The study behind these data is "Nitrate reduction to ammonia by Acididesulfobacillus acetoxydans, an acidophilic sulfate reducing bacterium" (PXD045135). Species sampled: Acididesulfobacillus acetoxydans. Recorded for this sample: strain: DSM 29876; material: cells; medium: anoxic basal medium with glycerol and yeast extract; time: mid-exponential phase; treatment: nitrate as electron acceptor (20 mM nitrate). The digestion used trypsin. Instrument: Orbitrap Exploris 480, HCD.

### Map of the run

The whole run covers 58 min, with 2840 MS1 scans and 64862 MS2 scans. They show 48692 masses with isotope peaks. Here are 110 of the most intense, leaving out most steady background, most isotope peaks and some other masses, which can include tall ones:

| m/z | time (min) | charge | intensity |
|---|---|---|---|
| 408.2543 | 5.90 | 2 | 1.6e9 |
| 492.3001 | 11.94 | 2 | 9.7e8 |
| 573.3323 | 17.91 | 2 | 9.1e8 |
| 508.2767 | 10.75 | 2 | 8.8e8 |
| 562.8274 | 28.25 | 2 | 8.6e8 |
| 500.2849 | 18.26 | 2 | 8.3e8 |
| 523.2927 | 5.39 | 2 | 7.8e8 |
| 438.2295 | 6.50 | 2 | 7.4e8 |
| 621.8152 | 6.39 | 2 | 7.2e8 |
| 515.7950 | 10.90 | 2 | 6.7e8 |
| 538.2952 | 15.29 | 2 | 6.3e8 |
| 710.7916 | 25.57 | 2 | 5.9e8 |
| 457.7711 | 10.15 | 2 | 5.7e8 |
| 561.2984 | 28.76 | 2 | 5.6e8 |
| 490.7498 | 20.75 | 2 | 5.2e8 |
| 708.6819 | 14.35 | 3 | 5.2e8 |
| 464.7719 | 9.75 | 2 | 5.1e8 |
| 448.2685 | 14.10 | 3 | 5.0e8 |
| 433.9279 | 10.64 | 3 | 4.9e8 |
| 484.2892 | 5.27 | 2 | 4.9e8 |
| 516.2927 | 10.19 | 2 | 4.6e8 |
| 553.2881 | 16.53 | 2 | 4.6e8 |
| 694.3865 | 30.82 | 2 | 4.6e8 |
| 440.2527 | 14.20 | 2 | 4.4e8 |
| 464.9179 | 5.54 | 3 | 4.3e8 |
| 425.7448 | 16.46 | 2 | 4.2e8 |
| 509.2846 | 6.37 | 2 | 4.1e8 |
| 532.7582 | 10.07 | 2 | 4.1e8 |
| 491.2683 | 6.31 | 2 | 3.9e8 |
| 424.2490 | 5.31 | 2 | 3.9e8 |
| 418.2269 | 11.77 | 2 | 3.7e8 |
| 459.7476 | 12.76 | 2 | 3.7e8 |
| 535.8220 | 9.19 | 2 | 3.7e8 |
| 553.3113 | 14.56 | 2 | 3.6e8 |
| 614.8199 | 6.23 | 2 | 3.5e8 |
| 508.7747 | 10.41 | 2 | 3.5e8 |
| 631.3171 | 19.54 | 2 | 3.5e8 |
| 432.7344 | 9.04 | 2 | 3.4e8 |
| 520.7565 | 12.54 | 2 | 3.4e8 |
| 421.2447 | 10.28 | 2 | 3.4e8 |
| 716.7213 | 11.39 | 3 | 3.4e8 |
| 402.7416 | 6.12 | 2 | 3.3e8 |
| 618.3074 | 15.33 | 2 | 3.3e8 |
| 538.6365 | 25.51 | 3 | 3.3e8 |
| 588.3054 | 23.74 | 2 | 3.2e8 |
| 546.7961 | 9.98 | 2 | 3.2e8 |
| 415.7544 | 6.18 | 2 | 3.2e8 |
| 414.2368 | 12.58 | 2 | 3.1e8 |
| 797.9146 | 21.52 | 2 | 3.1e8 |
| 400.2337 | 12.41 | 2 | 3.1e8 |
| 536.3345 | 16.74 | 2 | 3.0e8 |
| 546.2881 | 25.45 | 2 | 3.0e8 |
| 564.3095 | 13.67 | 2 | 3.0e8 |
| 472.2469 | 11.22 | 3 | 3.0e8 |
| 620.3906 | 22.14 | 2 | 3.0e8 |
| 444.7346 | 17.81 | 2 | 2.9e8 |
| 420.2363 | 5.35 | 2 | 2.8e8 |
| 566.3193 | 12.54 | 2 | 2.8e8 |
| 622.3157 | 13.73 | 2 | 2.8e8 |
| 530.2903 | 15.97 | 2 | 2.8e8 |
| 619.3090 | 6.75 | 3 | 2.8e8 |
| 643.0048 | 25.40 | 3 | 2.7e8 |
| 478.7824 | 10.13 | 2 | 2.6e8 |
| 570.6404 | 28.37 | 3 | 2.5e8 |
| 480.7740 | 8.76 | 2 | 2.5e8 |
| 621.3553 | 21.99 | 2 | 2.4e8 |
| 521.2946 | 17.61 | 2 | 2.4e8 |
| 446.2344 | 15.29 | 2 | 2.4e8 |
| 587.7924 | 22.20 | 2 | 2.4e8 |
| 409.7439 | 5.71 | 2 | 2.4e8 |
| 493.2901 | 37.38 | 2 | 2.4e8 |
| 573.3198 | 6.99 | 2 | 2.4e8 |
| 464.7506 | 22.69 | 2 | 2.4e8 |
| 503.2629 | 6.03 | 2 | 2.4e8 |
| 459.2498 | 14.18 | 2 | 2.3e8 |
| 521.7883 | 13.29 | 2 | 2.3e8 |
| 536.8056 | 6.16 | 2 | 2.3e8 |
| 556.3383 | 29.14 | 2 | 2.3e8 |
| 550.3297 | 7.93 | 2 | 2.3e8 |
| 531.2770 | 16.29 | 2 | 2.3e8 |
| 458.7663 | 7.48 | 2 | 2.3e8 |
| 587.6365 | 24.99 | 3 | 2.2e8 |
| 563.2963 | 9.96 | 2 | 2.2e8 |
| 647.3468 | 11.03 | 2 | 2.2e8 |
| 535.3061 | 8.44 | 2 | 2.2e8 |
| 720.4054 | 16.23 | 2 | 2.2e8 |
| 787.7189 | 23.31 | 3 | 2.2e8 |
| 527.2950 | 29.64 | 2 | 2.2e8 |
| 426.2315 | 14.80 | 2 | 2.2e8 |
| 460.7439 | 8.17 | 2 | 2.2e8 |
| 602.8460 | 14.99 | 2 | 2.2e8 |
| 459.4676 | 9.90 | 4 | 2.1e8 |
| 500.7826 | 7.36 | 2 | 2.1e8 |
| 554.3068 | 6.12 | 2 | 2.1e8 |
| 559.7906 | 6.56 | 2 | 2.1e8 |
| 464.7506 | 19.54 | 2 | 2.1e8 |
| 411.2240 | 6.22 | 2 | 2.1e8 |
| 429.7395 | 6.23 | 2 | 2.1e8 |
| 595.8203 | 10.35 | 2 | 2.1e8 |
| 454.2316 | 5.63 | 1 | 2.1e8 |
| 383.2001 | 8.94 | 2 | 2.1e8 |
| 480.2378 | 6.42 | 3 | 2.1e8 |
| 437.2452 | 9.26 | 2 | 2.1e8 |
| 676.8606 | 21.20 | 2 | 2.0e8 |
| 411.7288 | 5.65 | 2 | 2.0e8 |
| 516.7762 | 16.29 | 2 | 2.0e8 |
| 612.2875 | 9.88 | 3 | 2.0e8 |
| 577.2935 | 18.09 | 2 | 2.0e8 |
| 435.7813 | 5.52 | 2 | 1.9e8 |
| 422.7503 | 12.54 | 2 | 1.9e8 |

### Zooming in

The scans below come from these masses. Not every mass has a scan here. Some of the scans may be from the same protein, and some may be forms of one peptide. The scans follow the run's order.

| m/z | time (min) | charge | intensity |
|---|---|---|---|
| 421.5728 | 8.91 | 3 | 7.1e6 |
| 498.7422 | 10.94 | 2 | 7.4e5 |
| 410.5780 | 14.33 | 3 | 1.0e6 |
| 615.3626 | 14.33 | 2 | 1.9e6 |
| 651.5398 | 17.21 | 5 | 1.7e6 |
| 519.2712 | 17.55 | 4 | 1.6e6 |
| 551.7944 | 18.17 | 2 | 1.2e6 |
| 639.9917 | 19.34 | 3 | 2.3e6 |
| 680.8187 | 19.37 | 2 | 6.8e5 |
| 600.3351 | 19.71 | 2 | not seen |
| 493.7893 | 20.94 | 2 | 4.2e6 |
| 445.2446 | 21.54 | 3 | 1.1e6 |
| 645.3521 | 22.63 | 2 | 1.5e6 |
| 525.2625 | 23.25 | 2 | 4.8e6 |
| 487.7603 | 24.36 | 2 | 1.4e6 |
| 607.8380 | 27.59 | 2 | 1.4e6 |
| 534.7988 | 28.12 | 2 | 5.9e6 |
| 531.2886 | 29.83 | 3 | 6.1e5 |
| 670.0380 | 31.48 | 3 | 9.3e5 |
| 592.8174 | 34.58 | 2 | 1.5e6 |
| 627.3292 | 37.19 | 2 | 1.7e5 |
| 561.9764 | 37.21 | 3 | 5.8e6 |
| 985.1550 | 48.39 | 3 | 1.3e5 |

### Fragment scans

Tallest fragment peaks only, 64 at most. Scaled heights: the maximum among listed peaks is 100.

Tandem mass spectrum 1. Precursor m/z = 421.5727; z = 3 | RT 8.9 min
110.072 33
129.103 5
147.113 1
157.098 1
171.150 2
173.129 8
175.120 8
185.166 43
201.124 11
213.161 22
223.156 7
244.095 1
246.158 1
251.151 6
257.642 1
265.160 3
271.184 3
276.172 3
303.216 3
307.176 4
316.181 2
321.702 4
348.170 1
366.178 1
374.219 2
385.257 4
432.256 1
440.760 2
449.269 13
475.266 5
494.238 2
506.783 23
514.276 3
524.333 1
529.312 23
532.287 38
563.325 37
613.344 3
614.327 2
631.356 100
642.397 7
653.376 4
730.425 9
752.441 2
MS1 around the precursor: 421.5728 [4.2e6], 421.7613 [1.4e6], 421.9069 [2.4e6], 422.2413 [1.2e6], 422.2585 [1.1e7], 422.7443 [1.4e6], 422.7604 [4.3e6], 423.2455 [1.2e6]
Matched peaks:
* 175.120 = y1 +R
* 385.257 = y3 +PL
* 271.184 = y4^2+ +R
* 449.269 = y7^2+ +QVE
* 506.783 = y8^2+ +D
* 563.325 = y9^2+ +L
* 251.151 = b2 +HL
* 366.178 = b3 +D
* 494.238 = b4 +Q
* 524.333 = y4-NH3
* 653.376 = y5-NH3
* 752.441 = y6-NH3
* 440.760 = y7-NH3^2+
* 348.170 = b3-H2O
* 223.156 = a2
* 110.072 = immonium H
Candidate: HLDQVERPLR
Posterior probability: 99%
Other possibilities: none in contention
From: CoA-substrate-specific enzyme activase domain protein (DEACI_2070, A0A8S0WNM3)
Probable co-eluting peptide: LVVGTQAR/2 at m/z 422.26, with b2 213.161, y2 246.158, y3 374.219, y4 475.266, y5 532.287, y6 631.356, y7 730.425

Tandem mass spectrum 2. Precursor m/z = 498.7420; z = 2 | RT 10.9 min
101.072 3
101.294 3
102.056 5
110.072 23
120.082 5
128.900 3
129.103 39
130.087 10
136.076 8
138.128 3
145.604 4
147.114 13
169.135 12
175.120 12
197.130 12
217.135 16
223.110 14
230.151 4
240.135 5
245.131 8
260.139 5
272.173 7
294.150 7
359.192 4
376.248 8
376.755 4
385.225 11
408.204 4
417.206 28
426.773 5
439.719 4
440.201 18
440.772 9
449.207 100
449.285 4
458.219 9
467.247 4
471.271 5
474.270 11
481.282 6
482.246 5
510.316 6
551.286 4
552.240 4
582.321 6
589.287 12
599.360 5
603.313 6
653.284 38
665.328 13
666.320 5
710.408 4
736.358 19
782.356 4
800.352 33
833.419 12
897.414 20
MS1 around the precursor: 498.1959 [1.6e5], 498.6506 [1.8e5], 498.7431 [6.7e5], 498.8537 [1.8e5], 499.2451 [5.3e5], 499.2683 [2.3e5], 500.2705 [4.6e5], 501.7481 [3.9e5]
Matched peaks:
* 147.114 = y1 +K
* 294.150 = y2 +M[Oxidation]
* 552.240 = y4 +EE
* 653.284 = y5 +T
* 800.352 = y6 +F
* 897.414 = y7 +P
* 449.207 = y7^2+
* 197.130 = b2 +VP
* 129.103 = y1-H2O
* 130.087 = y1-NH3
* 230.151 = y2-CH4SO
* 359.192 = y3-CH4SO
* 589.287 = y5-CH4SO
* 736.358 = y6-CH4SO
* 782.356 = y6-H2O
* 417.206 = y7-CH4SO^2+
* 440.201 = y7-H2O^2+
* 169.135 = a2
* 217.135 = int. PF-CO
* 245.131 = int. PF
* 102.056 = immonium E
* 120.082 = immonium F
Candidate: VPFTEEM[Oxidation]K
Posterior probability: 99%
Other possibilities: none in contention
From: CoA-substrate-specific enzyme activase domain protein (DEACI_2070, A0A8S0WNM3)

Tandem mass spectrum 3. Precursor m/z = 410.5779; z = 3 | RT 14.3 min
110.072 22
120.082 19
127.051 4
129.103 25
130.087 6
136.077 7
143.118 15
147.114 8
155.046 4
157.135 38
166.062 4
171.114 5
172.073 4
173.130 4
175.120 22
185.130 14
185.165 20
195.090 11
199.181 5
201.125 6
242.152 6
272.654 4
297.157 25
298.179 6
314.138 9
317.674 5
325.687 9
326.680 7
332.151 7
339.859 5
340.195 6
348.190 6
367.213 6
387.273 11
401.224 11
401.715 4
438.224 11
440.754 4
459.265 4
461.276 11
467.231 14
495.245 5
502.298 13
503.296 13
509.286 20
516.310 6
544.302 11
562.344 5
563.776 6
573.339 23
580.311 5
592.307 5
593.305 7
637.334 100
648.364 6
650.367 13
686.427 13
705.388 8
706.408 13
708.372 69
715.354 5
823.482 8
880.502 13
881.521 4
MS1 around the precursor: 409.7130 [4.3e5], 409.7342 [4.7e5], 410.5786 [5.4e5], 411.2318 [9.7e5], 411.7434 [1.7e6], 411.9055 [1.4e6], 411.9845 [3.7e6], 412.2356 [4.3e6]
Matched peaks:
* 175.120 = y1 +R
* 387.273 = y3 +LV
* 502.298 = y4 +D
* 573.339 = y5 +A
* 686.427 = y6 +I
* 823.482 = y7 +H
* 880.502 = y8 +G
* 440.754 = y8^2+
* 509.286 = y9^2+ +H
* 339.859 = y9^3+
* 544.302 = b5
* 272.654 = b5^2+
* 185.165 = a2
* 516.310 = a5
* 332.151 = int. HGH
* 110.072 = immonium H
* 340.195 = y9^3+ M+1
Candidate: LVHGHIADLVR
Posterior probability: 99%
Other possibilities: none in contention
From: CoA-substrate-specific enzyme activase domain protein (DEACI_2070, A0A8S0WNM3)

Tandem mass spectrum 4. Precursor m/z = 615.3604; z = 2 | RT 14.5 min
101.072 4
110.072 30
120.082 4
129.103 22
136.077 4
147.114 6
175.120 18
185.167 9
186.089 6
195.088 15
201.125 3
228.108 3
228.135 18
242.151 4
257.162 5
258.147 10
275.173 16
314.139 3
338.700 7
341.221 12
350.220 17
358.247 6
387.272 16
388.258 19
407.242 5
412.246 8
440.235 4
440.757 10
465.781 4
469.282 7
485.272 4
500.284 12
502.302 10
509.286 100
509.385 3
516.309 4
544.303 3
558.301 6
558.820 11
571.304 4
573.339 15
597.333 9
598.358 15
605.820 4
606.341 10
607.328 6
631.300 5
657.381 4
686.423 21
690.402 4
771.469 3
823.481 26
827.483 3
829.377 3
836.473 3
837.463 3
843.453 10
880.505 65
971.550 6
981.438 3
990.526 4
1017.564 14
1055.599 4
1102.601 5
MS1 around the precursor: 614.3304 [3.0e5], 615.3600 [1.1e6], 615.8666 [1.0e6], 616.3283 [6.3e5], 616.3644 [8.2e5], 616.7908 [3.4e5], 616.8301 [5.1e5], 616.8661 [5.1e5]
The same neutral mass as scan 3, in a different charge state and at about the same time. Recurring here: scan 3's y3, y4, y5, y6, y7, y8, y8^2+ and y9^2+.
Matched peaks:
* 175.120 = y1 +R
* 387.272 = y3 +LV
* 502.302 = y4 +D
* 573.339 = y5 +A
* 686.423 = y6 +I
* 823.481 = y7 +H
* 412.246 = y7^2+
* 880.505 = y8 +G
* 440.757 = y8^2+
* 1017.564 = y9 +H
* 509.286 = y9^2+
* 558.820 = y10^2+ +V
* 350.220 = b3 +LVH
* 407.242 = b4 +G
* 544.303 = b5 +H
* 657.381 = b6 +I
* 843.453 = b8 +AD
* 1055.599 = b10 +LV
* 257.162 = y2-NH3
* 485.272 = y4-NH3
* 500.284 = y9-H2O^2+
* 185.167 = a2
* 516.309 = a5
* 195.088 = int. HG
* 110.072 = immonium H
Candidate: LVHGHIADLVR
Posterior probability: 99%
Other possibilities: none in contention
From: CoA-substrate-specific enzyme activase domain protein (DEACI_2070, A0A8S0WNM3)

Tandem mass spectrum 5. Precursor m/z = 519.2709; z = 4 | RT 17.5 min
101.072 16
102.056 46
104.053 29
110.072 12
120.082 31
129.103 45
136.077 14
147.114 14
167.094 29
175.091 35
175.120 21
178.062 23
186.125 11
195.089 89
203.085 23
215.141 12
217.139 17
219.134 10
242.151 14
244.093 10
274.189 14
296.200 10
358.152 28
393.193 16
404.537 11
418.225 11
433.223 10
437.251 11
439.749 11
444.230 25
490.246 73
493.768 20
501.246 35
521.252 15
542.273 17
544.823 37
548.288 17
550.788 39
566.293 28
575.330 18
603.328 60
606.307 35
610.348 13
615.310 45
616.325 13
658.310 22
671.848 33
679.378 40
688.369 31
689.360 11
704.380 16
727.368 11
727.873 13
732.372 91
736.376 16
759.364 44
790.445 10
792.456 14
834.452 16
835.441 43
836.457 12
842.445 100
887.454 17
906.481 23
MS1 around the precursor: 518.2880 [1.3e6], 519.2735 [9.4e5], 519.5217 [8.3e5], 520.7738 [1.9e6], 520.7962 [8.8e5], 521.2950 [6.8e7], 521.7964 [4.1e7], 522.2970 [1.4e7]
Matched peaks:
* 175.120 = y1 +R
* 393.193 = y3 +MS
* 521.252 = y4 +Q
* 658.310 = y5 +H
* 759.364 = y6 +T
* 887.454 = y7 +K
* 444.230 = y7^2+
* 493.768 = y8^2+ +V
* 550.788 = y9^2+ +N
* 615.310 = y10^2+ +E
* 671.848 = y11^2+ +I
* 736.376 = y12^2+ +E
* 433.223 = b3 +RFE
* 490.246 = b4 +G
* 603.328 = b5 +L
* 732.372 = b6 +E
* 542.273 = y9-NH3^2+
* 606.307 = y10-H2O^2+
* 727.368 = y12-H2O^2+
* 575.330 = a5
* 704.380 = a6
* 244.093 = int. EN
* 101.072 = immonium Q
* 102.056 = immonium E
* 104.053 = immonium M
* 110.072 = immonium H
* 120.082 = immonium F
* 727.873 = y12-H2O^2+ M+1
Candidate: RFEGLEIENVKTHQMSR
Posterior probability: 99%
Other possibilities: none in contention
From: Thioredoxin reductase (DEACI_2033, A0A8S0Y3M4)

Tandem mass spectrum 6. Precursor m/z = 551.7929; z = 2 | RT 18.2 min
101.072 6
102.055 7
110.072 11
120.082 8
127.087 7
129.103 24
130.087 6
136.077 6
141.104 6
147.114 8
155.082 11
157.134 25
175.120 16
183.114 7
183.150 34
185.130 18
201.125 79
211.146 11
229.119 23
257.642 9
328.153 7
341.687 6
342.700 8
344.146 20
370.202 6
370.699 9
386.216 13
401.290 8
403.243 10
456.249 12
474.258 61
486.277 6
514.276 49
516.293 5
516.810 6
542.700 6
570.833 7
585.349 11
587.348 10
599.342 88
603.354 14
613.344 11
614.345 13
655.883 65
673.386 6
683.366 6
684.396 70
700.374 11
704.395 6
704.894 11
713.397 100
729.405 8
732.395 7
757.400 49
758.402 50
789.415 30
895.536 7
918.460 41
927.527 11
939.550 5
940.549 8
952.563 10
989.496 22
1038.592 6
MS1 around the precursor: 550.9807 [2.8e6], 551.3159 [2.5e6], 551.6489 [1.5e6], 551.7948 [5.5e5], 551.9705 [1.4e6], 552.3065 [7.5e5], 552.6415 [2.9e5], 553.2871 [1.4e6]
Matched peaks:
* 175.120 = y1 +R
* 401.290 = y3 +LL
* 603.354 = y5 +SD
* 732.395 = y6 +E
* 789.415 = y7 +G
* 918.460 = y8 +E
* 989.496 = y9 +A
* 185.130 = b2 +LA
* 157.134 = a2
* 102.055 = immonium E
Candidate: LAEGESDLLR
Posterior probability: 90%
Other possibilities: none in contention
From: ATP-dependent helicase/deoxyribonuclease subunit B (DEACI_2475, A0A8S0XBZ3)
Probable co-eluting peptide: RTGAQVSGPIPLPTEK/3 at m/z 550.98, with y1 147.114, b4 386.216, y4 474.258, b5 514.276, y5 587.348, b6 613.344, y6 684.396, b7 700.374, b8 757.400, y10 1038.592

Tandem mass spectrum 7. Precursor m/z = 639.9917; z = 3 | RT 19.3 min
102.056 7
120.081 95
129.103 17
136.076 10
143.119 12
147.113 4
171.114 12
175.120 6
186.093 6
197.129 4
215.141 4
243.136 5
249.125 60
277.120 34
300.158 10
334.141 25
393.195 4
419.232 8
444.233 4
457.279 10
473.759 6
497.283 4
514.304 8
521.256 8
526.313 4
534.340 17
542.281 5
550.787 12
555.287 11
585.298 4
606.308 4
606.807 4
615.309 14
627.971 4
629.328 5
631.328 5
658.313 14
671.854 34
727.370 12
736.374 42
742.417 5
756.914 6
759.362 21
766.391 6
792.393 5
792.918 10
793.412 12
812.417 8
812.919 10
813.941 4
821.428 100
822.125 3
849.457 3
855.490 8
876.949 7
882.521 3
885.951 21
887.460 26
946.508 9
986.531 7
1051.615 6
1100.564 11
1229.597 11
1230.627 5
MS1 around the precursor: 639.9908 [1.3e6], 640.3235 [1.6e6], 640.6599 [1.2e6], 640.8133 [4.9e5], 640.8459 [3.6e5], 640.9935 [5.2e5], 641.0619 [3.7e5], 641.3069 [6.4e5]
Compared with scan 5, the neutral mass is about 156.10 Da lighter. The peaks in common include scan 5's y5, y6, y7, y7^2+, y9^2+, y10^2+, y11^2+ and y12^2+. Moved by the same mass: scan 5's b3 to 277.120 (b2 here), b4 to 334.141 (b3 here).
Matched peaks:
* 175.120 = y1 +R
* 393.195 = y3 +MS
* 521.256 = y4 +Q
* 658.313 = y5 +H
* 759.362 = y6 +T
* 887.460 = y7 +K
* 444.233 = y7^2+
* 986.531 = y8 +V
* 1100.564 = y9 +N
* 550.787 = y9^2+
* 1229.597 = y10 +E
* 615.309 = y10^2+
* 671.854 = y11^2+ +I
* 736.374 = y12^2+ +E
* 792.918 = y13^2+ +L
* 821.428 = y14^2+ +G
* 885.951 = y15^2+ +E
* 277.120 = b2 +FE
* 334.141 = b3 +G
* 542.281 = y9-NH3^2+
* 606.308 = y10-H2O^2+
* 727.370 = y12-H2O^2+
* 812.417 = y14-H2O^2+
* 812.919 = y14-NH3^2+
* 876.949 = y15-H2O^2+
* 249.125 = a2
* 143.119 = int. GL-CO
* 171.114 = int. GL
* 215.141 = int. LE-CO
* 243.136 = int. LE
* 300.158 = int. EGL
* 102.056 = immonium E
* 120.081 = immonium F
* 606.807 = y10-H2O^2+ M+1
Candidate: FEGLEIENVKTHQMSR
Posterior probability: 99%
Other possibilities: none in contention
From: Thioredoxin reductase (DEACI_2033, A0A8S0Y3M4)
Probable co-eluting peptide: NNPVLIGDPGVGK/2 at m/z 640.36, with y1 147.113, y5 457.279, y7 629.328, y8 742.417, y11 1051.615

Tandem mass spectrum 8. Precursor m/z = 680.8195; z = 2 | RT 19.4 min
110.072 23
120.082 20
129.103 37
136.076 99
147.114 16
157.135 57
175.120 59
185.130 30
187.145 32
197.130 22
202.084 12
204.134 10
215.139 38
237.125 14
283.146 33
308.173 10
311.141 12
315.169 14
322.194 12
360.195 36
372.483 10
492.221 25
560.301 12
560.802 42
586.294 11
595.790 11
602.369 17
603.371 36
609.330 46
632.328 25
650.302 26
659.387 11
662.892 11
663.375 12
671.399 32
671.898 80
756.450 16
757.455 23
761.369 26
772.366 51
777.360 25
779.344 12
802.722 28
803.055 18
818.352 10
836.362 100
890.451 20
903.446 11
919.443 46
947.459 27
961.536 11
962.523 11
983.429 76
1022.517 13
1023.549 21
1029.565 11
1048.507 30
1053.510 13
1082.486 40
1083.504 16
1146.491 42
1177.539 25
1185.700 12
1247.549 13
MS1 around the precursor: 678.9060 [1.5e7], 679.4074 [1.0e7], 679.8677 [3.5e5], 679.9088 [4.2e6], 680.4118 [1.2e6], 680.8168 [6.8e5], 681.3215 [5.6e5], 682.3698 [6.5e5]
Matched peaks:
* 175.120 = y1 +R
* 650.302 = y5
* 779.344 = y6 +E
* 836.362 = y7 +G
* 983.429 = y8 +F
* 492.221 = y8^2+
* 1146.491 = y9 +Y
* 1247.549 = y10 +T
* 215.139 = b2 +IT
* 586.294 = y5-CH4SO
* 772.366 = y7-CH4SO
* 818.352 = y7-H2O
* 197.130 = b2-H2O
* 360.195 = b3-H2O
* 187.145 = a2
* 120.082 = immonium F
* 136.076 = immonium Y
Candidate: ITYFGEAM[Oxidation]EQR
Posterior probability: 99%
Other possibilities: none in contention
From: CoA-substrate-specific enzyme activase domain protein (DEACI_2070, A0A8S0WNM3)

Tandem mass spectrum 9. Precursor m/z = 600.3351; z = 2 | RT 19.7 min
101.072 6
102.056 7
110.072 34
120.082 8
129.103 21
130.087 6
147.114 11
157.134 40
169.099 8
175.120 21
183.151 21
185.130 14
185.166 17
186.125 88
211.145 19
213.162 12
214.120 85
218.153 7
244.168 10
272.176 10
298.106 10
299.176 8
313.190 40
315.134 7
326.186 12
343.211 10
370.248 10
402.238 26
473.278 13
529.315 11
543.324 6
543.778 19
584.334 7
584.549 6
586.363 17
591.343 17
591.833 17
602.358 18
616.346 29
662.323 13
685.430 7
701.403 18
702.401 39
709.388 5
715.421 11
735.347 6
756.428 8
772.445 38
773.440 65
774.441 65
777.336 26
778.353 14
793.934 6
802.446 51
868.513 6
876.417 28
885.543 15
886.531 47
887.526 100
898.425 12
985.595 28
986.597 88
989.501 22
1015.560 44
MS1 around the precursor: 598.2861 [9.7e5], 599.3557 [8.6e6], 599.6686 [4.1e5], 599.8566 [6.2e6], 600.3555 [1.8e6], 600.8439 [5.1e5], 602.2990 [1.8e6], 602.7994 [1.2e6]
Matched peaks:
* 147.114 = y1 +K
* 218.153 = y2 +A
* 402.238 = y4 +PS
* 473.278 = y5 +A
* 586.363 = y6 +L
* 685.430 = y7 +V
* 343.211 = y7^2+
* 772.445 = y8 +S
* 885.543 = y9 +L
* 315.134 = b3 +QGE
* 129.103 = y1-H2O
* 130.087 = y1-NH3
* 868.513 = y9-NH3
* 298.106 = b3-NH3
* 709.388 = b7-H2O
* 101.072 = a1
* 591.343 = parent-H2O^2+
* 591.833 = parent-NH3^2+
* 102.056 = immonium E
Candidate: QGELSVLAPSAK
Posterior probability: 90%
Other possibilities: none in contention
From: ATP-dependent helicase/deoxyribonuclease subunit B (DEACI_2475, A0A8S0XBZ3)
Probable co-eluting peptide: AIGGVSVSGPSIR/2 at m/z 600.34, with y1 175.120, b2 185.130, b4 299.176, y5 529.315, y6 616.346, y7 715.421, y8 802.446, y11 1015.560

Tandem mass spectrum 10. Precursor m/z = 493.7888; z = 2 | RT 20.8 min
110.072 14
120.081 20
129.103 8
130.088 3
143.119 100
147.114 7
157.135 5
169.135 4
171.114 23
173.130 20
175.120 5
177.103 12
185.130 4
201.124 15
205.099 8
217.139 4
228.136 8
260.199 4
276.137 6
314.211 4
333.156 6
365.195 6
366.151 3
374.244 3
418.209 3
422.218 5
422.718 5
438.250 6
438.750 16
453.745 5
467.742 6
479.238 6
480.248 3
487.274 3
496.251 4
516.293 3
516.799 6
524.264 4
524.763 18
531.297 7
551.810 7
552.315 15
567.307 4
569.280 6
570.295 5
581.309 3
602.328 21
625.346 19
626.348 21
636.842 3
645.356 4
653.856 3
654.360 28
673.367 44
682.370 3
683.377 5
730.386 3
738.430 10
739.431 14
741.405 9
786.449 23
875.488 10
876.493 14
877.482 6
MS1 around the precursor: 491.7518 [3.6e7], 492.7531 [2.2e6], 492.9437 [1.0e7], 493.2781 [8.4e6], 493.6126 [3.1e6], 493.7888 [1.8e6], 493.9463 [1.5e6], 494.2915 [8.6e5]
Matched peaks:
* 175.120 = y1 +R
* 418.209 = y3 +NE
* 531.297 = y4 +I
* 602.328 = y5 +A
* 673.367 = y6 +A
* 786.449 = y7 +I
* 201.124 = b2 +SL
* 314.211 = b3 +I
* 173.130 = a2
Candidate: SLIAAINER
Posterior probability: 99%
Other possibilities: none in contention
From: CoA-substrate-specific enzyme activase domain protein (DEACI_2070, A0A8S0WNM3)
Probable co-eluting peptide: GLGFAGVHIGGHNIK/3 at m/z 492.94, with y1 147.114, b2 171.114, b3 228.136, y2 260.199, y3 374.244, y6 625.346, y7 738.430, y8 875.488

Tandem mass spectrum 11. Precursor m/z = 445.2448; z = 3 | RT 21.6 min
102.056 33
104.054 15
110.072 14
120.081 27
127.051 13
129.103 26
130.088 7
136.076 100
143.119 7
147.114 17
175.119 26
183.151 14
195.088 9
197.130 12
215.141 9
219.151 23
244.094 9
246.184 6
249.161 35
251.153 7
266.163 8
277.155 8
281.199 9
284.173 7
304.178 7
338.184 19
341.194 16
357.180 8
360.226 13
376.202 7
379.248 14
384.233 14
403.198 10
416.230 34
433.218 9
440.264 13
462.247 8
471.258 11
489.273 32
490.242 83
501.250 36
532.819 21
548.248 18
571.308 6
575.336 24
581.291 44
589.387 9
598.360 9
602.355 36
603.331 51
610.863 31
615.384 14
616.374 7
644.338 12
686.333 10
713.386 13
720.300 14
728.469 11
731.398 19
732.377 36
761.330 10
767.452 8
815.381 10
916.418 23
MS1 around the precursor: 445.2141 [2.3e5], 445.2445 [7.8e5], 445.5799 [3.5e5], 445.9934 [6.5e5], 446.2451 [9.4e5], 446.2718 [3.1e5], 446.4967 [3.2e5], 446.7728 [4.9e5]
Compared with scan 5, this peptide measures about 740.34 Da lighter. Recurring here: that scan's b3, b4, b5 and b6. Moved by the same mass: that scan's y7 to 147.114 (y1 here).
Matched peaks:
* 147.114 = y1 +K
* 246.184 = y2 +V
* 360.226 = y3 +N
* 489.273 = y4 +E
* 602.355 = y5 +I
* 731.398 = y6 +E
* 304.178 = b2 +RF
* 433.218 = b3 +E
* 490.242 = b4 +G
* 603.331 = b5 +L
* 732.377 = b6 +E
* 129.103 = y1-H2O
* 130.088 = y1-NH3
* 471.258 = y4-H2O
* 713.386 = y6-H2O
* 462.247 = a4
* 575.336 = a5
* 357.180 = int. IEN
* 102.056 = immonium E
* 120.081 = immonium F
Candidate: RFEGLEIENVK
Posterior probability: 99%
Other possibilities: none in contention
From: Thioredoxin reductase (DEACI_2033, A0A8S0Y3M4)
Probable co-eluting peptide: KHIPIYLTEDMVGHK/4 at m/z 445.99, with b2 266.163, y2 284.173, y3 341.194, b3 379.248, y4 440.264, y5 571.308, b5 589.387, y6 686.333, y7 815.381

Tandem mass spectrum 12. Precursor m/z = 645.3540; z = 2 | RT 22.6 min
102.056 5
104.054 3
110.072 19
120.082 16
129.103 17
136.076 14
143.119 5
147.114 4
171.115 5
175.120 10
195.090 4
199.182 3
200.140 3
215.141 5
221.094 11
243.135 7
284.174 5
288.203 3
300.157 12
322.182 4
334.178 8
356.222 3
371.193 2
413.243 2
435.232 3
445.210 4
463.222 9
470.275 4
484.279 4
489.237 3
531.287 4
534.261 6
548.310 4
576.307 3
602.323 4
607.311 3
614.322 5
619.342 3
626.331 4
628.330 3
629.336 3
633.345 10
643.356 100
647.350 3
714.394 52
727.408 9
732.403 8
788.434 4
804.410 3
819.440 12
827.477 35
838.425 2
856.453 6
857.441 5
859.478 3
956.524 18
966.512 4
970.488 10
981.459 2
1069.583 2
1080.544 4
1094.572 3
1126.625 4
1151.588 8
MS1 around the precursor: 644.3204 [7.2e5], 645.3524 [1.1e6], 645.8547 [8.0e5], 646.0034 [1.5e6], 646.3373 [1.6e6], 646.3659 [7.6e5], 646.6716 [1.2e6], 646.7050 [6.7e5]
Matched peaks:
* 175.120 = y1 +R
* 643.356 = y6
* 322.182 = y6^2+
* 714.394 = y7 +A
* 827.477 = y8 +L
* 956.524 = y9 +E
* 1126.625 = y11 +GL
* 221.094 = b2 +YG
* 334.178 = b3 +L
* 463.222 = b4 +E
* 576.307 = b5 +L
* 647.350 = b6 +A
* 626.331 = y6-NH3
* 445.210 = b4-H2O
* 629.336 = b6-H2O
* 548.310 = a5
* 143.119 = int. GL-CO
* 171.115 = int. GL
* 215.141 = int. LE-CO
* 243.135 = int. LE
* 300.157 = int. GLE
* 356.222 = int. LEL
* 413.243 = int. GLEL
* 102.056 = immonium E
* 136.076 = immonium Y
Candidate: YGLELAPSGQVR
Posterior probability: 99%
Other possibilities: none in contention
From: ATP-dependent helicase/deoxyribonuclease subunit B (DEACI_2475, A0A8S0XBZ3)
Probable co-eluting peptide: KAVEEGLENFSVYSVHK/3 at m/z 646.00, with y1 147.114, b2 200.140, y2 284.174, y4 470.275, b6 614.322, b7 727.408, y7 819.440, y8 966.512, b9 970.488

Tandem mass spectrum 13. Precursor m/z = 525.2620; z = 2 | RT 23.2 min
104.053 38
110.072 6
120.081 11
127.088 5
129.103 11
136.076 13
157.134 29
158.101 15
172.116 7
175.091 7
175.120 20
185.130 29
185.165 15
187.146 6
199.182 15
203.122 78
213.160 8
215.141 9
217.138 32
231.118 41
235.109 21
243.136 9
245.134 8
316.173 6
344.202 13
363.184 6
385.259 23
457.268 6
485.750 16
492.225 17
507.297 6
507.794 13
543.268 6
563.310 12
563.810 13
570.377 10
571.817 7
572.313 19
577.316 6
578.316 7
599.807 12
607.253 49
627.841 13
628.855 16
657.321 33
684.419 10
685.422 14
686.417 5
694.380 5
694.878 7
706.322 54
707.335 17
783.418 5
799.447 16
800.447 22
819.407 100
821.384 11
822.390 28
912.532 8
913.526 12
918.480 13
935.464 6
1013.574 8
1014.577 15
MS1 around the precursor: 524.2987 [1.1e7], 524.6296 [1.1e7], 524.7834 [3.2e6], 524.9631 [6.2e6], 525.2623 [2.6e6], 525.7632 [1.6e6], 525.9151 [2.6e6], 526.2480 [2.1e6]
Matched peaks:
* 175.120 = y1 +R
* 363.184 = y3 +MG
* 492.225 = y4 +E
* 607.253 = y5 +D
* 706.322 = y6 +V
* 819.407 = y7 +L
* 918.480 = y8 +V
* 231.118 = b2 +MV
* 344.202 = b3 +L
* 203.122 = a2
* 104.053 = immonium M
Candidate: MVLVDEMGR
Posterior probability: 99%
Other possibilities: none in contention
From: CoA-substrate-specific enzyme activase domain protein (DEACI_2070, A0A8S0WNM3)
Probable co-eluting peptide: LAMIETLDNGKPIR/3 at m/z 524.30, with b2 185.130, b3 316.173, y3 385.259, y5 570.377, y6 684.419, y7 799.447, y8 912.532, y9 1013.574

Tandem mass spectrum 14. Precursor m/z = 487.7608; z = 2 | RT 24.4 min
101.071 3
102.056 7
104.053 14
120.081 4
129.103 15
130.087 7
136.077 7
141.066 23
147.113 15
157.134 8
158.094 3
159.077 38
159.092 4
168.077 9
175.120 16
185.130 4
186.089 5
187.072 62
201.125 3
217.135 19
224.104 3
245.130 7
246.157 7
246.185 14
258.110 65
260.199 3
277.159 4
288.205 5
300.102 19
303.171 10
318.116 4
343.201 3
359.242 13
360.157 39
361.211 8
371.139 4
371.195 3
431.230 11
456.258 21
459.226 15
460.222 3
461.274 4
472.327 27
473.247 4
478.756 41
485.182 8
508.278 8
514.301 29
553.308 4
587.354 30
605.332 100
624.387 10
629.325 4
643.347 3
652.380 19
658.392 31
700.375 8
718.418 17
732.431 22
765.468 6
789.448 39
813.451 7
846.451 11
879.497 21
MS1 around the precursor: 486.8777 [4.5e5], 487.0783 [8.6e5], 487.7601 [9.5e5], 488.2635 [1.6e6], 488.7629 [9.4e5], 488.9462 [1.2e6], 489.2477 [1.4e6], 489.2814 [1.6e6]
Matched peaks:
* 175.120 = y1 +R
* 246.157 = y2 +A
* 359.242 = y3 +L
* 472.327 = y4 +L
* 587.354 = y5 +D
* 658.392 = y6 +A
* 846.451 = y8 +GM
* 186.089 = b2 +QG
* 168.077 = b2-H2O
* 300.102 = b3-NH3
* 371.139 = b4-NH3
* 485.182 = b5-H2O
* 101.071 = a1
* 158.094 = a2
* 478.756 = parent-H2O^2+
* 318.116 = int. MAD
* 104.053 = immonium M
Candidate: QGMADLLAR
Posterior probability: 99%
Other possibilities: none in contention
From: ATP-dependent helicase/deoxyribonuclease subunit B (DEACI_2475, A0A8S0XBZ3)

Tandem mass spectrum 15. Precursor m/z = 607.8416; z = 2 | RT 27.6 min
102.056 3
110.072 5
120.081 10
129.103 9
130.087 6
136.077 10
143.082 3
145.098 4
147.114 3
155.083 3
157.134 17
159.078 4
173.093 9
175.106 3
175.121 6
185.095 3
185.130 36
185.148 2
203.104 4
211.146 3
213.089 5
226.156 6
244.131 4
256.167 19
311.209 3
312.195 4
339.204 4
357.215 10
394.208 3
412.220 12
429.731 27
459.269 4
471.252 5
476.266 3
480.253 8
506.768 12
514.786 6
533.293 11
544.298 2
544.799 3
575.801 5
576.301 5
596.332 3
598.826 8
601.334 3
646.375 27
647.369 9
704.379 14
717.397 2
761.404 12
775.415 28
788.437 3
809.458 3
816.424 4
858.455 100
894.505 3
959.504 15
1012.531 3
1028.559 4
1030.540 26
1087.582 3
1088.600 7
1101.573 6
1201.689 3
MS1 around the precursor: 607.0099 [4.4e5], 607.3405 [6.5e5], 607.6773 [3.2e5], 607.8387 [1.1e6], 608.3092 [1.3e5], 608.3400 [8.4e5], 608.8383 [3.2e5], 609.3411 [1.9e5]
Matched peaks:
* 175.121 = y1 +R
* 476.266 = y4 +GML
* 533.293 = y5 +G
* 646.375 = y6 +L
* 761.404 = y7 +D
* 858.455 = y8 +P
* 429.731 = y8^2+
* 959.504 = y9 +T
* 480.253 = y9^2+
* 1030.540 = y10 +A
* 1101.573 = y11 +A
* 185.130 = b2 +LA
* 256.167 = b3 +A
* 357.215 = b4 +T
* 471.252 = y9-H2O^2+
* 1012.531 = y10-H2O
* 506.768 = y10-H2O^2+
* 339.204 = b4-H2O
* 157.134 = a2
* 598.826 = parent-H2O^2+
* 143.082 = int. AA
* 145.098 = int. AT-CO
* 155.083 = int. AT-H2O
* 173.093 = int. AT
* 185.095 = int. PD-CO
* 213.089 = int. PD
* 244.131 = int. AAT
Candidate: LAATPDLGGMLR
Posterior probability: 90%
Other possibilities: none in contention
From: ATP-dependent helicase/deoxyribonuclease subunit B (DEACI_2475, A0A8S0XBZ3)

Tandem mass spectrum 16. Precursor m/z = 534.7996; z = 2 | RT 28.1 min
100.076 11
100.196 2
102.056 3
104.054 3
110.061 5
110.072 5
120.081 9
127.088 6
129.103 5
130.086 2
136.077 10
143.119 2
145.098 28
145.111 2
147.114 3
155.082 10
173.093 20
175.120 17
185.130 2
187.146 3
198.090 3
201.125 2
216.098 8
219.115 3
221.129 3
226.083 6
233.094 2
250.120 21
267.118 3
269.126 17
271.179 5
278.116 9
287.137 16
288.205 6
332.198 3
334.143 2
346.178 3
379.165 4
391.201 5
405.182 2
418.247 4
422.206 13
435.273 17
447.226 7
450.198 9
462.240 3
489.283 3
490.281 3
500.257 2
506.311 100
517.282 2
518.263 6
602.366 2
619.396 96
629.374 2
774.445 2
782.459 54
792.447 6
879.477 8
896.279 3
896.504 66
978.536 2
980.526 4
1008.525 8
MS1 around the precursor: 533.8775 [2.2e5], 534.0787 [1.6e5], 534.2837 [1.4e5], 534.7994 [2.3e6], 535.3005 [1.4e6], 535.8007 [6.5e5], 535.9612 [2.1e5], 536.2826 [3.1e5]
Matched peaks:
* 175.120 = y1 +R
* 288.205 = y2 +I
* 435.273 = y3 +F
* 506.311 = y4 +A
* 619.396 = y5 +I
* 782.459 = y6 +Y
* 896.504 = y7 +N
* 173.093 = b2 +AT
* 287.137 = b3 +N
* 450.198 = b4 +Y
* 271.179 = y2-NH3
* 418.247 = y3-NH3
* 489.283 = y4-NH3
* 602.366 = y5-NH3
* 879.477 = y7-NH3
* 980.526 = y8-NH3
* 155.082 = b2-H2O
* 269.126 = b3-H2O
* 145.098 = a2
* 422.206 = a4
* 185.130 = int. IA
* 198.090 = int. TN-H2O
* 216.098 = int. TN
* 219.115 = int. AF
* 250.120 = int. NY-CO
* 278.116 = int. NY
* 332.198 = int. IAF
* 379.165 = int. TNY
* 391.201 = int. NYI
* 462.240 = int. NYIA
* 120.081 = immonium F
* 136.077 = immonium Y
Candidate: ATNYIAFIR
Posterior probability: 99%
Other possibilities: none in contention
From: CoA-substrate-specific enzyme activase domain protein (DEACI_2070, A0A8S0WNM3)

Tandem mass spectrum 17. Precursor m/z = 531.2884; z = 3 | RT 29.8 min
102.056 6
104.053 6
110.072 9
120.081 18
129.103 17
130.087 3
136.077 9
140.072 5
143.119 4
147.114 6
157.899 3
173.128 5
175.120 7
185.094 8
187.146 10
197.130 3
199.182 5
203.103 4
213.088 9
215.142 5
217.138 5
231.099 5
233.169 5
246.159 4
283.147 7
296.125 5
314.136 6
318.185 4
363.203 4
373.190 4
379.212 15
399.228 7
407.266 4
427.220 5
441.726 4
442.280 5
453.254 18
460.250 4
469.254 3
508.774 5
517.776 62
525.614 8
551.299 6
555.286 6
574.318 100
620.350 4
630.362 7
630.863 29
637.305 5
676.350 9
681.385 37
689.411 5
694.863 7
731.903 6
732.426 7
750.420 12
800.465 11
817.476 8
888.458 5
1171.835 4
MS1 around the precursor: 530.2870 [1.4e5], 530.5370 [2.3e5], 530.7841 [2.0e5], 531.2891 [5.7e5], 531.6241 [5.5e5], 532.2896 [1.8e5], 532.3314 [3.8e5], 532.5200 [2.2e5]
Matched peaks:
* 175.120 = y1 +R
* 379.212 = y3 +GF
* 453.254 = y8^2+
* 517.776 = y9^2+ +E
* 574.318 = y10^2+ +L
* 630.863 = y11^2+ +L
* 681.385 = y12^2+ +T
* 731.903 = y13^2+ +T
* 231.099 = b2 +ET
* 508.774 = y9-H2O^2+
* 213.088 = b2-H2O
* 314.136 = b3-H2O
* 427.220 = b4-H2O
* 102.056 = a1
* 203.103 = a2
* 525.614 = parent-NH3^3+
* 187.146 = int. TL-CO
* 197.130 = int. TL-H2O
* 215.142 = int. TL
* 120.081 = immonium F
Candidate: ETTLLEAARLDGFR
Posterior probability: 99%
Other possibilities: none in contention
From: CoA-substrate-specific enzyme activase domain protein (DEACI_2070, A0A8S0WNM3)

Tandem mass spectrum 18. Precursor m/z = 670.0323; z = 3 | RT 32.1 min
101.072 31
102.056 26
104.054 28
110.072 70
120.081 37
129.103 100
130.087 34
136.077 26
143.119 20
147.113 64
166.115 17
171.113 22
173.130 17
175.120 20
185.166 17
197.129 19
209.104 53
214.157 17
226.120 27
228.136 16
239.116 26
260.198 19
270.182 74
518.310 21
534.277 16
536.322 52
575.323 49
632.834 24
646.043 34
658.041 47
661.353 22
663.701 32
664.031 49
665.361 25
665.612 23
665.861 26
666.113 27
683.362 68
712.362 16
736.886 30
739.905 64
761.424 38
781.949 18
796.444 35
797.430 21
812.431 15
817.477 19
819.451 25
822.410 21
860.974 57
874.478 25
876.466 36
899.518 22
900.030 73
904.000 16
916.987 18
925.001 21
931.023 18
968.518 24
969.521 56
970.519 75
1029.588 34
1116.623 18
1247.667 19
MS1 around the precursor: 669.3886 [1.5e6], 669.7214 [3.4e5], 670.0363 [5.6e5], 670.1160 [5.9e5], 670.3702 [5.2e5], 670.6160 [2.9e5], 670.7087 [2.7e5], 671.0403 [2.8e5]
Matched peaks:
* 147.113 = y1 +K
* 260.198 = y2 +L
* 819.451 = y6
* 1029.588 = y8 +PI
* 1116.623 = y9 +S
* 1247.667 = y10 +M
* 736.886 = y12^2+ +PQ
* 239.116 = b2 +HT
* 536.322 = b5 +ILA
* 761.424 = b7 +PQ
* 129.103 = y1-H2O
* 130.087 = y1-NH3
* 665.361 = y5-NH3
* 518.310 = b5-H2O
* 664.031 = parent-H2O^3+
* 101.072 = immonium Q
* 104.054 = immonium M
* 110.072 = immonium H
* 120.081 = immonium F
Candidate: HTILAPQMSPIHFQFLK
Posterior probability: 90%
Other possibilities: none in contention
From: CoA-substrate-specific enzyme activase domain protein (DEACI_2070, A0A8S0WNM3)

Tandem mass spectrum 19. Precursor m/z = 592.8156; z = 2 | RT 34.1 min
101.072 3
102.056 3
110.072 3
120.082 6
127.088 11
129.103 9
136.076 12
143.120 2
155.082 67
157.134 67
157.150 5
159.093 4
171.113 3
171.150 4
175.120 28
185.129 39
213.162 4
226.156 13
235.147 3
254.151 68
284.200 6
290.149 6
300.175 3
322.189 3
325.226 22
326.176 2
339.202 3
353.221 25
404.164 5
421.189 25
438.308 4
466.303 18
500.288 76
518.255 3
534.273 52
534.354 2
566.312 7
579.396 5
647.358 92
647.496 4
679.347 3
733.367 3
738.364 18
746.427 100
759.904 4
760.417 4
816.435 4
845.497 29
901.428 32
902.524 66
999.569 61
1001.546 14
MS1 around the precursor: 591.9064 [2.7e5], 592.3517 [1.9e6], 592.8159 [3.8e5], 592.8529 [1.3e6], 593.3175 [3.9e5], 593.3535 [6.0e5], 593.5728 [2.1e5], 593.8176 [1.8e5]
Matched peaks:
* 175.120 = y1 +R
* 566.312 = y4 +LFM
* 738.364 = y6 +GD
* 901.428 = y7 +Y
* 185.129 = b2 +AL
* 284.200 = b3 +V
* 157.134 = a2
* 120.082 = immonium F
* 136.076 = immonium Y
Candidate: ALVYGDLFMR
Posterior probability: 65%
Other possibilities: other, 35%
From: CoA-substrate-specific enzyme activase domain protein (DEACI_2070, A0A8S0WNM3), if the peptide is right
Probable co-eluting peptide: ALPGVVLIMDR/2 at m/z 592.35, with y2 290.149, b4 339.202, y3 421.189, y4 534.273, y5 647.358, y6 746.427, y7 845.497, y8 902.524, y9 999.569

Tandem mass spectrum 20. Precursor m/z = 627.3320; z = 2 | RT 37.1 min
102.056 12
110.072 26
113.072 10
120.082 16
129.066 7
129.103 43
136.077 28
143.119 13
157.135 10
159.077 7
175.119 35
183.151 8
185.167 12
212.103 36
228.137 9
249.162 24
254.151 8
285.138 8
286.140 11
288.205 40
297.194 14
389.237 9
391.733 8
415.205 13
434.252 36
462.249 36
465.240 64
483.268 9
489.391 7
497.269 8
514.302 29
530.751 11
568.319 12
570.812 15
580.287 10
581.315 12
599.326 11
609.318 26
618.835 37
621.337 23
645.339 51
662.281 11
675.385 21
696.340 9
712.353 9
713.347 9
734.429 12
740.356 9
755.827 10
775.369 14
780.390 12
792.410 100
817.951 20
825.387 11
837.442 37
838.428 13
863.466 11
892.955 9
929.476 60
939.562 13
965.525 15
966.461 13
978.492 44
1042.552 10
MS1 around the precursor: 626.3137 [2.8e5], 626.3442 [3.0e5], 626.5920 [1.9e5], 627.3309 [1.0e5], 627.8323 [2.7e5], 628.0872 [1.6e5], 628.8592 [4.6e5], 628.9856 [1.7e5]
Matched peaks:
* 175.119 = y1 +R
* 288.205 = y2 +L
* 514.302 = y4 +PE
* 645.339 = y5 +M
* 792.410 = y6 +F
* 929.476 = y7 +H
* 465.240 = y7^2+
* 1042.552 = y8 +L
* 212.103 = b3 +GGP
* 462.249 = b5 +LH
* 609.318 = b6 +F
* 740.356 = b7 +M
* 966.461 = b9 +PE
* 497.269 = y4-NH3
* 775.369 = y6-NH3
* 434.252 = a5
* 285.138 = int. HF
* 102.056 = immonium E
* 110.072 = immonium H
* 120.082 = immonium F
Candidate: GGPLHFMPELR
Posterior probability: 99%
Other possibilities: none in contention
From: CoA-substrate-specific enzyme activase domain protein (DEACI_2070, A0A8S0WNM3)

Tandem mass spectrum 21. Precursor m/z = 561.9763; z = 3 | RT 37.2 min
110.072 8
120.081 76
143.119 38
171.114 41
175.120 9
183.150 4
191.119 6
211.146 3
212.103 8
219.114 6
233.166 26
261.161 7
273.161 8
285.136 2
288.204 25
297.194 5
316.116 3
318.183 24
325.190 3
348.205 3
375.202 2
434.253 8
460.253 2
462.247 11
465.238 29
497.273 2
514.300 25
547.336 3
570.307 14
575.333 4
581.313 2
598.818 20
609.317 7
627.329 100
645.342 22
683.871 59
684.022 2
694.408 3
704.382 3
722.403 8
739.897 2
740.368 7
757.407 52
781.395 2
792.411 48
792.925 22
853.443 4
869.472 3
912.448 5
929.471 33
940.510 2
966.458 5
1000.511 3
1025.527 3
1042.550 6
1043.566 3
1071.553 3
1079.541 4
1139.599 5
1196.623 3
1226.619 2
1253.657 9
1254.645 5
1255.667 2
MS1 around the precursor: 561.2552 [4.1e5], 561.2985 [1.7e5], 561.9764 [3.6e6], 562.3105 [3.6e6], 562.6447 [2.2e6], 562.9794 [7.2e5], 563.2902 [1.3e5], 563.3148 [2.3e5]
Relative to scan 20, this peptide measures about 430.26 Da heavier. The two peak together, so the shorter may have broken off the longer in the ion source. Recurring here: scan 20's y1, y2, y4, y5, y6, y7, y7^2+ and y8.
Matched peaks:
* 175.120 = y1 +R
* 288.204 = y2 +L
* 514.300 = y4 +PE
* 645.342 = y5 +M
* 792.411 = y6 +F
* 929.471 = y7 +H
* 465.238 = y7^2+
* 1042.550 = y8 +L
* 1139.599 = y9 +P
* 570.307 = y9^2+
* 1196.623 = y10 +G
* 598.818 = y10^2+
* 1253.657 = y11 +G
* 627.329 = y11^2+
* 683.871 = y12^2+ +L
* 757.407 = y13^2+ +F
* 792.925 = y14^2+ +A
* 171.114 = b2 +VA
* 318.183 = b3 +F
* 497.273 = y4-NH3
* 912.448 = y7-NH3
* 1025.527 = y8-NH3
* 143.119 = a2
* 183.150 = int. PL-CO
* 191.119 = int. AF-CO
* 211.146 = int. PL
* 212.103 = int. GGP
* 219.114 = int. AF
* 233.166 = int. FL-CO
* 261.161 = int. FL
* 285.136 = int. HF
* 325.190 = int. LGGP
* 348.205 = int. PLH
* 375.202 = int. FLGG
* 110.072 = immonium H
* 120.081 = immonium F
Candidate: VAFLGGPLHFMPELR
Posterior probability: 99%
Other possibilities: none in contention
From: CoA-substrate-specific enzyme activase domain protein (DEACI_2070, A0A8S0WNM3)

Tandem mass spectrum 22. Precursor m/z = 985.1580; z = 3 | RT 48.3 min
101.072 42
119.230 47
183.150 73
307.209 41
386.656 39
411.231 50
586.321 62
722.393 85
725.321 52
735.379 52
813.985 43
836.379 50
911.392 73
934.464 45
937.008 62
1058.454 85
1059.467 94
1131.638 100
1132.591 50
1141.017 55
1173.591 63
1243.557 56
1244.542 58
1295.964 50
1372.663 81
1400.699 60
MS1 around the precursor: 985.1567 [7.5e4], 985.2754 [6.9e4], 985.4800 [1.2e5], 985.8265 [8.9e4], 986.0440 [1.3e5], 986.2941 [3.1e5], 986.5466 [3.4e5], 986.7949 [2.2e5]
Matched peaks:
* 725.321 = y5
* 911.392 = y7 +AD
* 1058.454 = y8 +F
* 1372.663 = b13
* 183.150 = a2
* 101.072 = immonium Q
* 1059.467 = y8 M+1
Candidate: IPAIYNLNGSQSNPLEALFADEEEYR
Posterior probability: 60%
Other possibilities: other, 40%
From: CoA-substrate-specific enzyme activase domain protein (DEACI_2070, A0A8S0WNM3), if the peptide is right

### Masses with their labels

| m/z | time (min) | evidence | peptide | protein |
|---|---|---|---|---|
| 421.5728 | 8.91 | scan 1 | HLDQVERPLR | CoA-substrate-specific enzyme activase domain protein (A0A8S0WNM3) |
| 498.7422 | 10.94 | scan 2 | VPFTEEM[Oxidation]K | CoA-substrate-specific enzyme activase domain protein (A0A8S0WNM3) |
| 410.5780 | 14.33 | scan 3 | LVHGHIADLVR | CoA-substrate-specific enzyme activase domain protein (A0A8S0WNM3) |
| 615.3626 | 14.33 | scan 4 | LVHGHIADLVR | CoA-substrate-specific enzyme activase domain protein (A0A8S0WNM3) |
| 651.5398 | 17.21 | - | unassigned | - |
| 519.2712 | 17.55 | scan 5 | RFEGLEIENVKTHQMSR | Thioredoxin reductase (A0A8S0Y3M4) |
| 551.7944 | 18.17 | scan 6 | LAEGESDLLR | ATP-dependent helicase/deoxyribonuclease subunit B (A0A8S0XBZ3) |
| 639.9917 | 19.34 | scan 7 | FEGLEIENVKTHQMSR | Thioredoxin reductase (A0A8S0Y3M4) |
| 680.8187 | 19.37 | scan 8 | ITYFGEAM[Oxidation]EQR | CoA-substrate-specific enzyme activase domain protein (A0A8S0WNM3) |
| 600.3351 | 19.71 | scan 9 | QGELSVLAPSAK | ATP-dependent helicase/deoxyribonuclease subunit B (A0A8S0XBZ3) |
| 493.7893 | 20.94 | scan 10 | SLIAAINER | CoA-substrate-specific enzyme activase domain protein (A0A8S0WNM3) |
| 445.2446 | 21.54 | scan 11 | RFEGLEIENVK | Thioredoxin reductase (A0A8S0Y3M4) |
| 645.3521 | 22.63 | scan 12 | YGLELAPSGQVR | ATP-dependent helicase/deoxyribonuclease subunit B (A0A8S0XBZ3) |
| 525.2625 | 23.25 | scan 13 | MVLVDEMGR | CoA-substrate-specific enzyme activase domain protein (A0A8S0WNM3) |
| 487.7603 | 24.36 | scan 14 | QGMADLLAR | ATP-dependent helicase/deoxyribonuclease subunit B (A0A8S0XBZ3) |
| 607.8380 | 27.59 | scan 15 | LAATPDLGGMLR | ATP-dependent helicase/deoxyribonuclease subunit B (A0A8S0XBZ3) |
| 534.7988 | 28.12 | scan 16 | ATNYIAFIR | CoA-substrate-specific enzyme activase domain protein (A0A8S0WNM3) |
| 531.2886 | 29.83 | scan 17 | ETTLLEAARLDGFR | CoA-substrate-specific enzyme activase domain protein (A0A8S0WNM3) |
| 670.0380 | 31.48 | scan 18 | HTILAPQMSPIHFQFLK | CoA-substrate-specific enzyme activase domain protein (A0A8S0WNM3) |
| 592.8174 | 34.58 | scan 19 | ALVYGDLFMR (uncertain) | CoA-substrate-specific enzyme activase domain protein (A0A8S0WNM3), if the peptide is right |
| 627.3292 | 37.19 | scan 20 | GGPLHFMPELR | CoA-substrate-specific enzyme activase domain protein (A0A8S0WNM3) |
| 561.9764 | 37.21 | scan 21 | VAFLGGPLHFMPELR | CoA-substrate-specific enzyme activase domain protein (A0A8S0WNM3) |
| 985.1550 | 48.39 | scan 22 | IPAIYNLNGSQSNPLEALFADEEEYR (uncertain) | CoA-substrate-specific enzyme activase domain protein (A0A8S0WNM3), if the peptide is right |

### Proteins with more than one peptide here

- Scans 1, 2, 3, 4, 8, 10, 13, 16, 17, 18, 20 and 21: 11 peptides of CoA-substrate-specific enzyme activase domain protein (DEACI_2070, A0A8S0WNM3). These scans cover residues 108-118, 209-223, 331-339, 583-596, 725-735, 888-897, 972-980, 997-1004, 1007-1023 and 1093-1101 of its 1419 residues. Scans 19 and 22 may belong here too.
- Scans 5, 7 and 11: 3 peptides of Thioredoxin reductase (DEACI_2033, A0A8S0Y3M4). These scans cover residues 328-344 of its 427 residues.
- Scans 6, 9, 12, 14 and 15: 5 peptides of ATP-dependent helicase/deoxyribonuclease subunit B (DEACI_2475, A0A8S0XBZ3). These scans cover residues 51-62, 104-115, 117-125, 631-642 and 1056-1065 of its 1182 residues.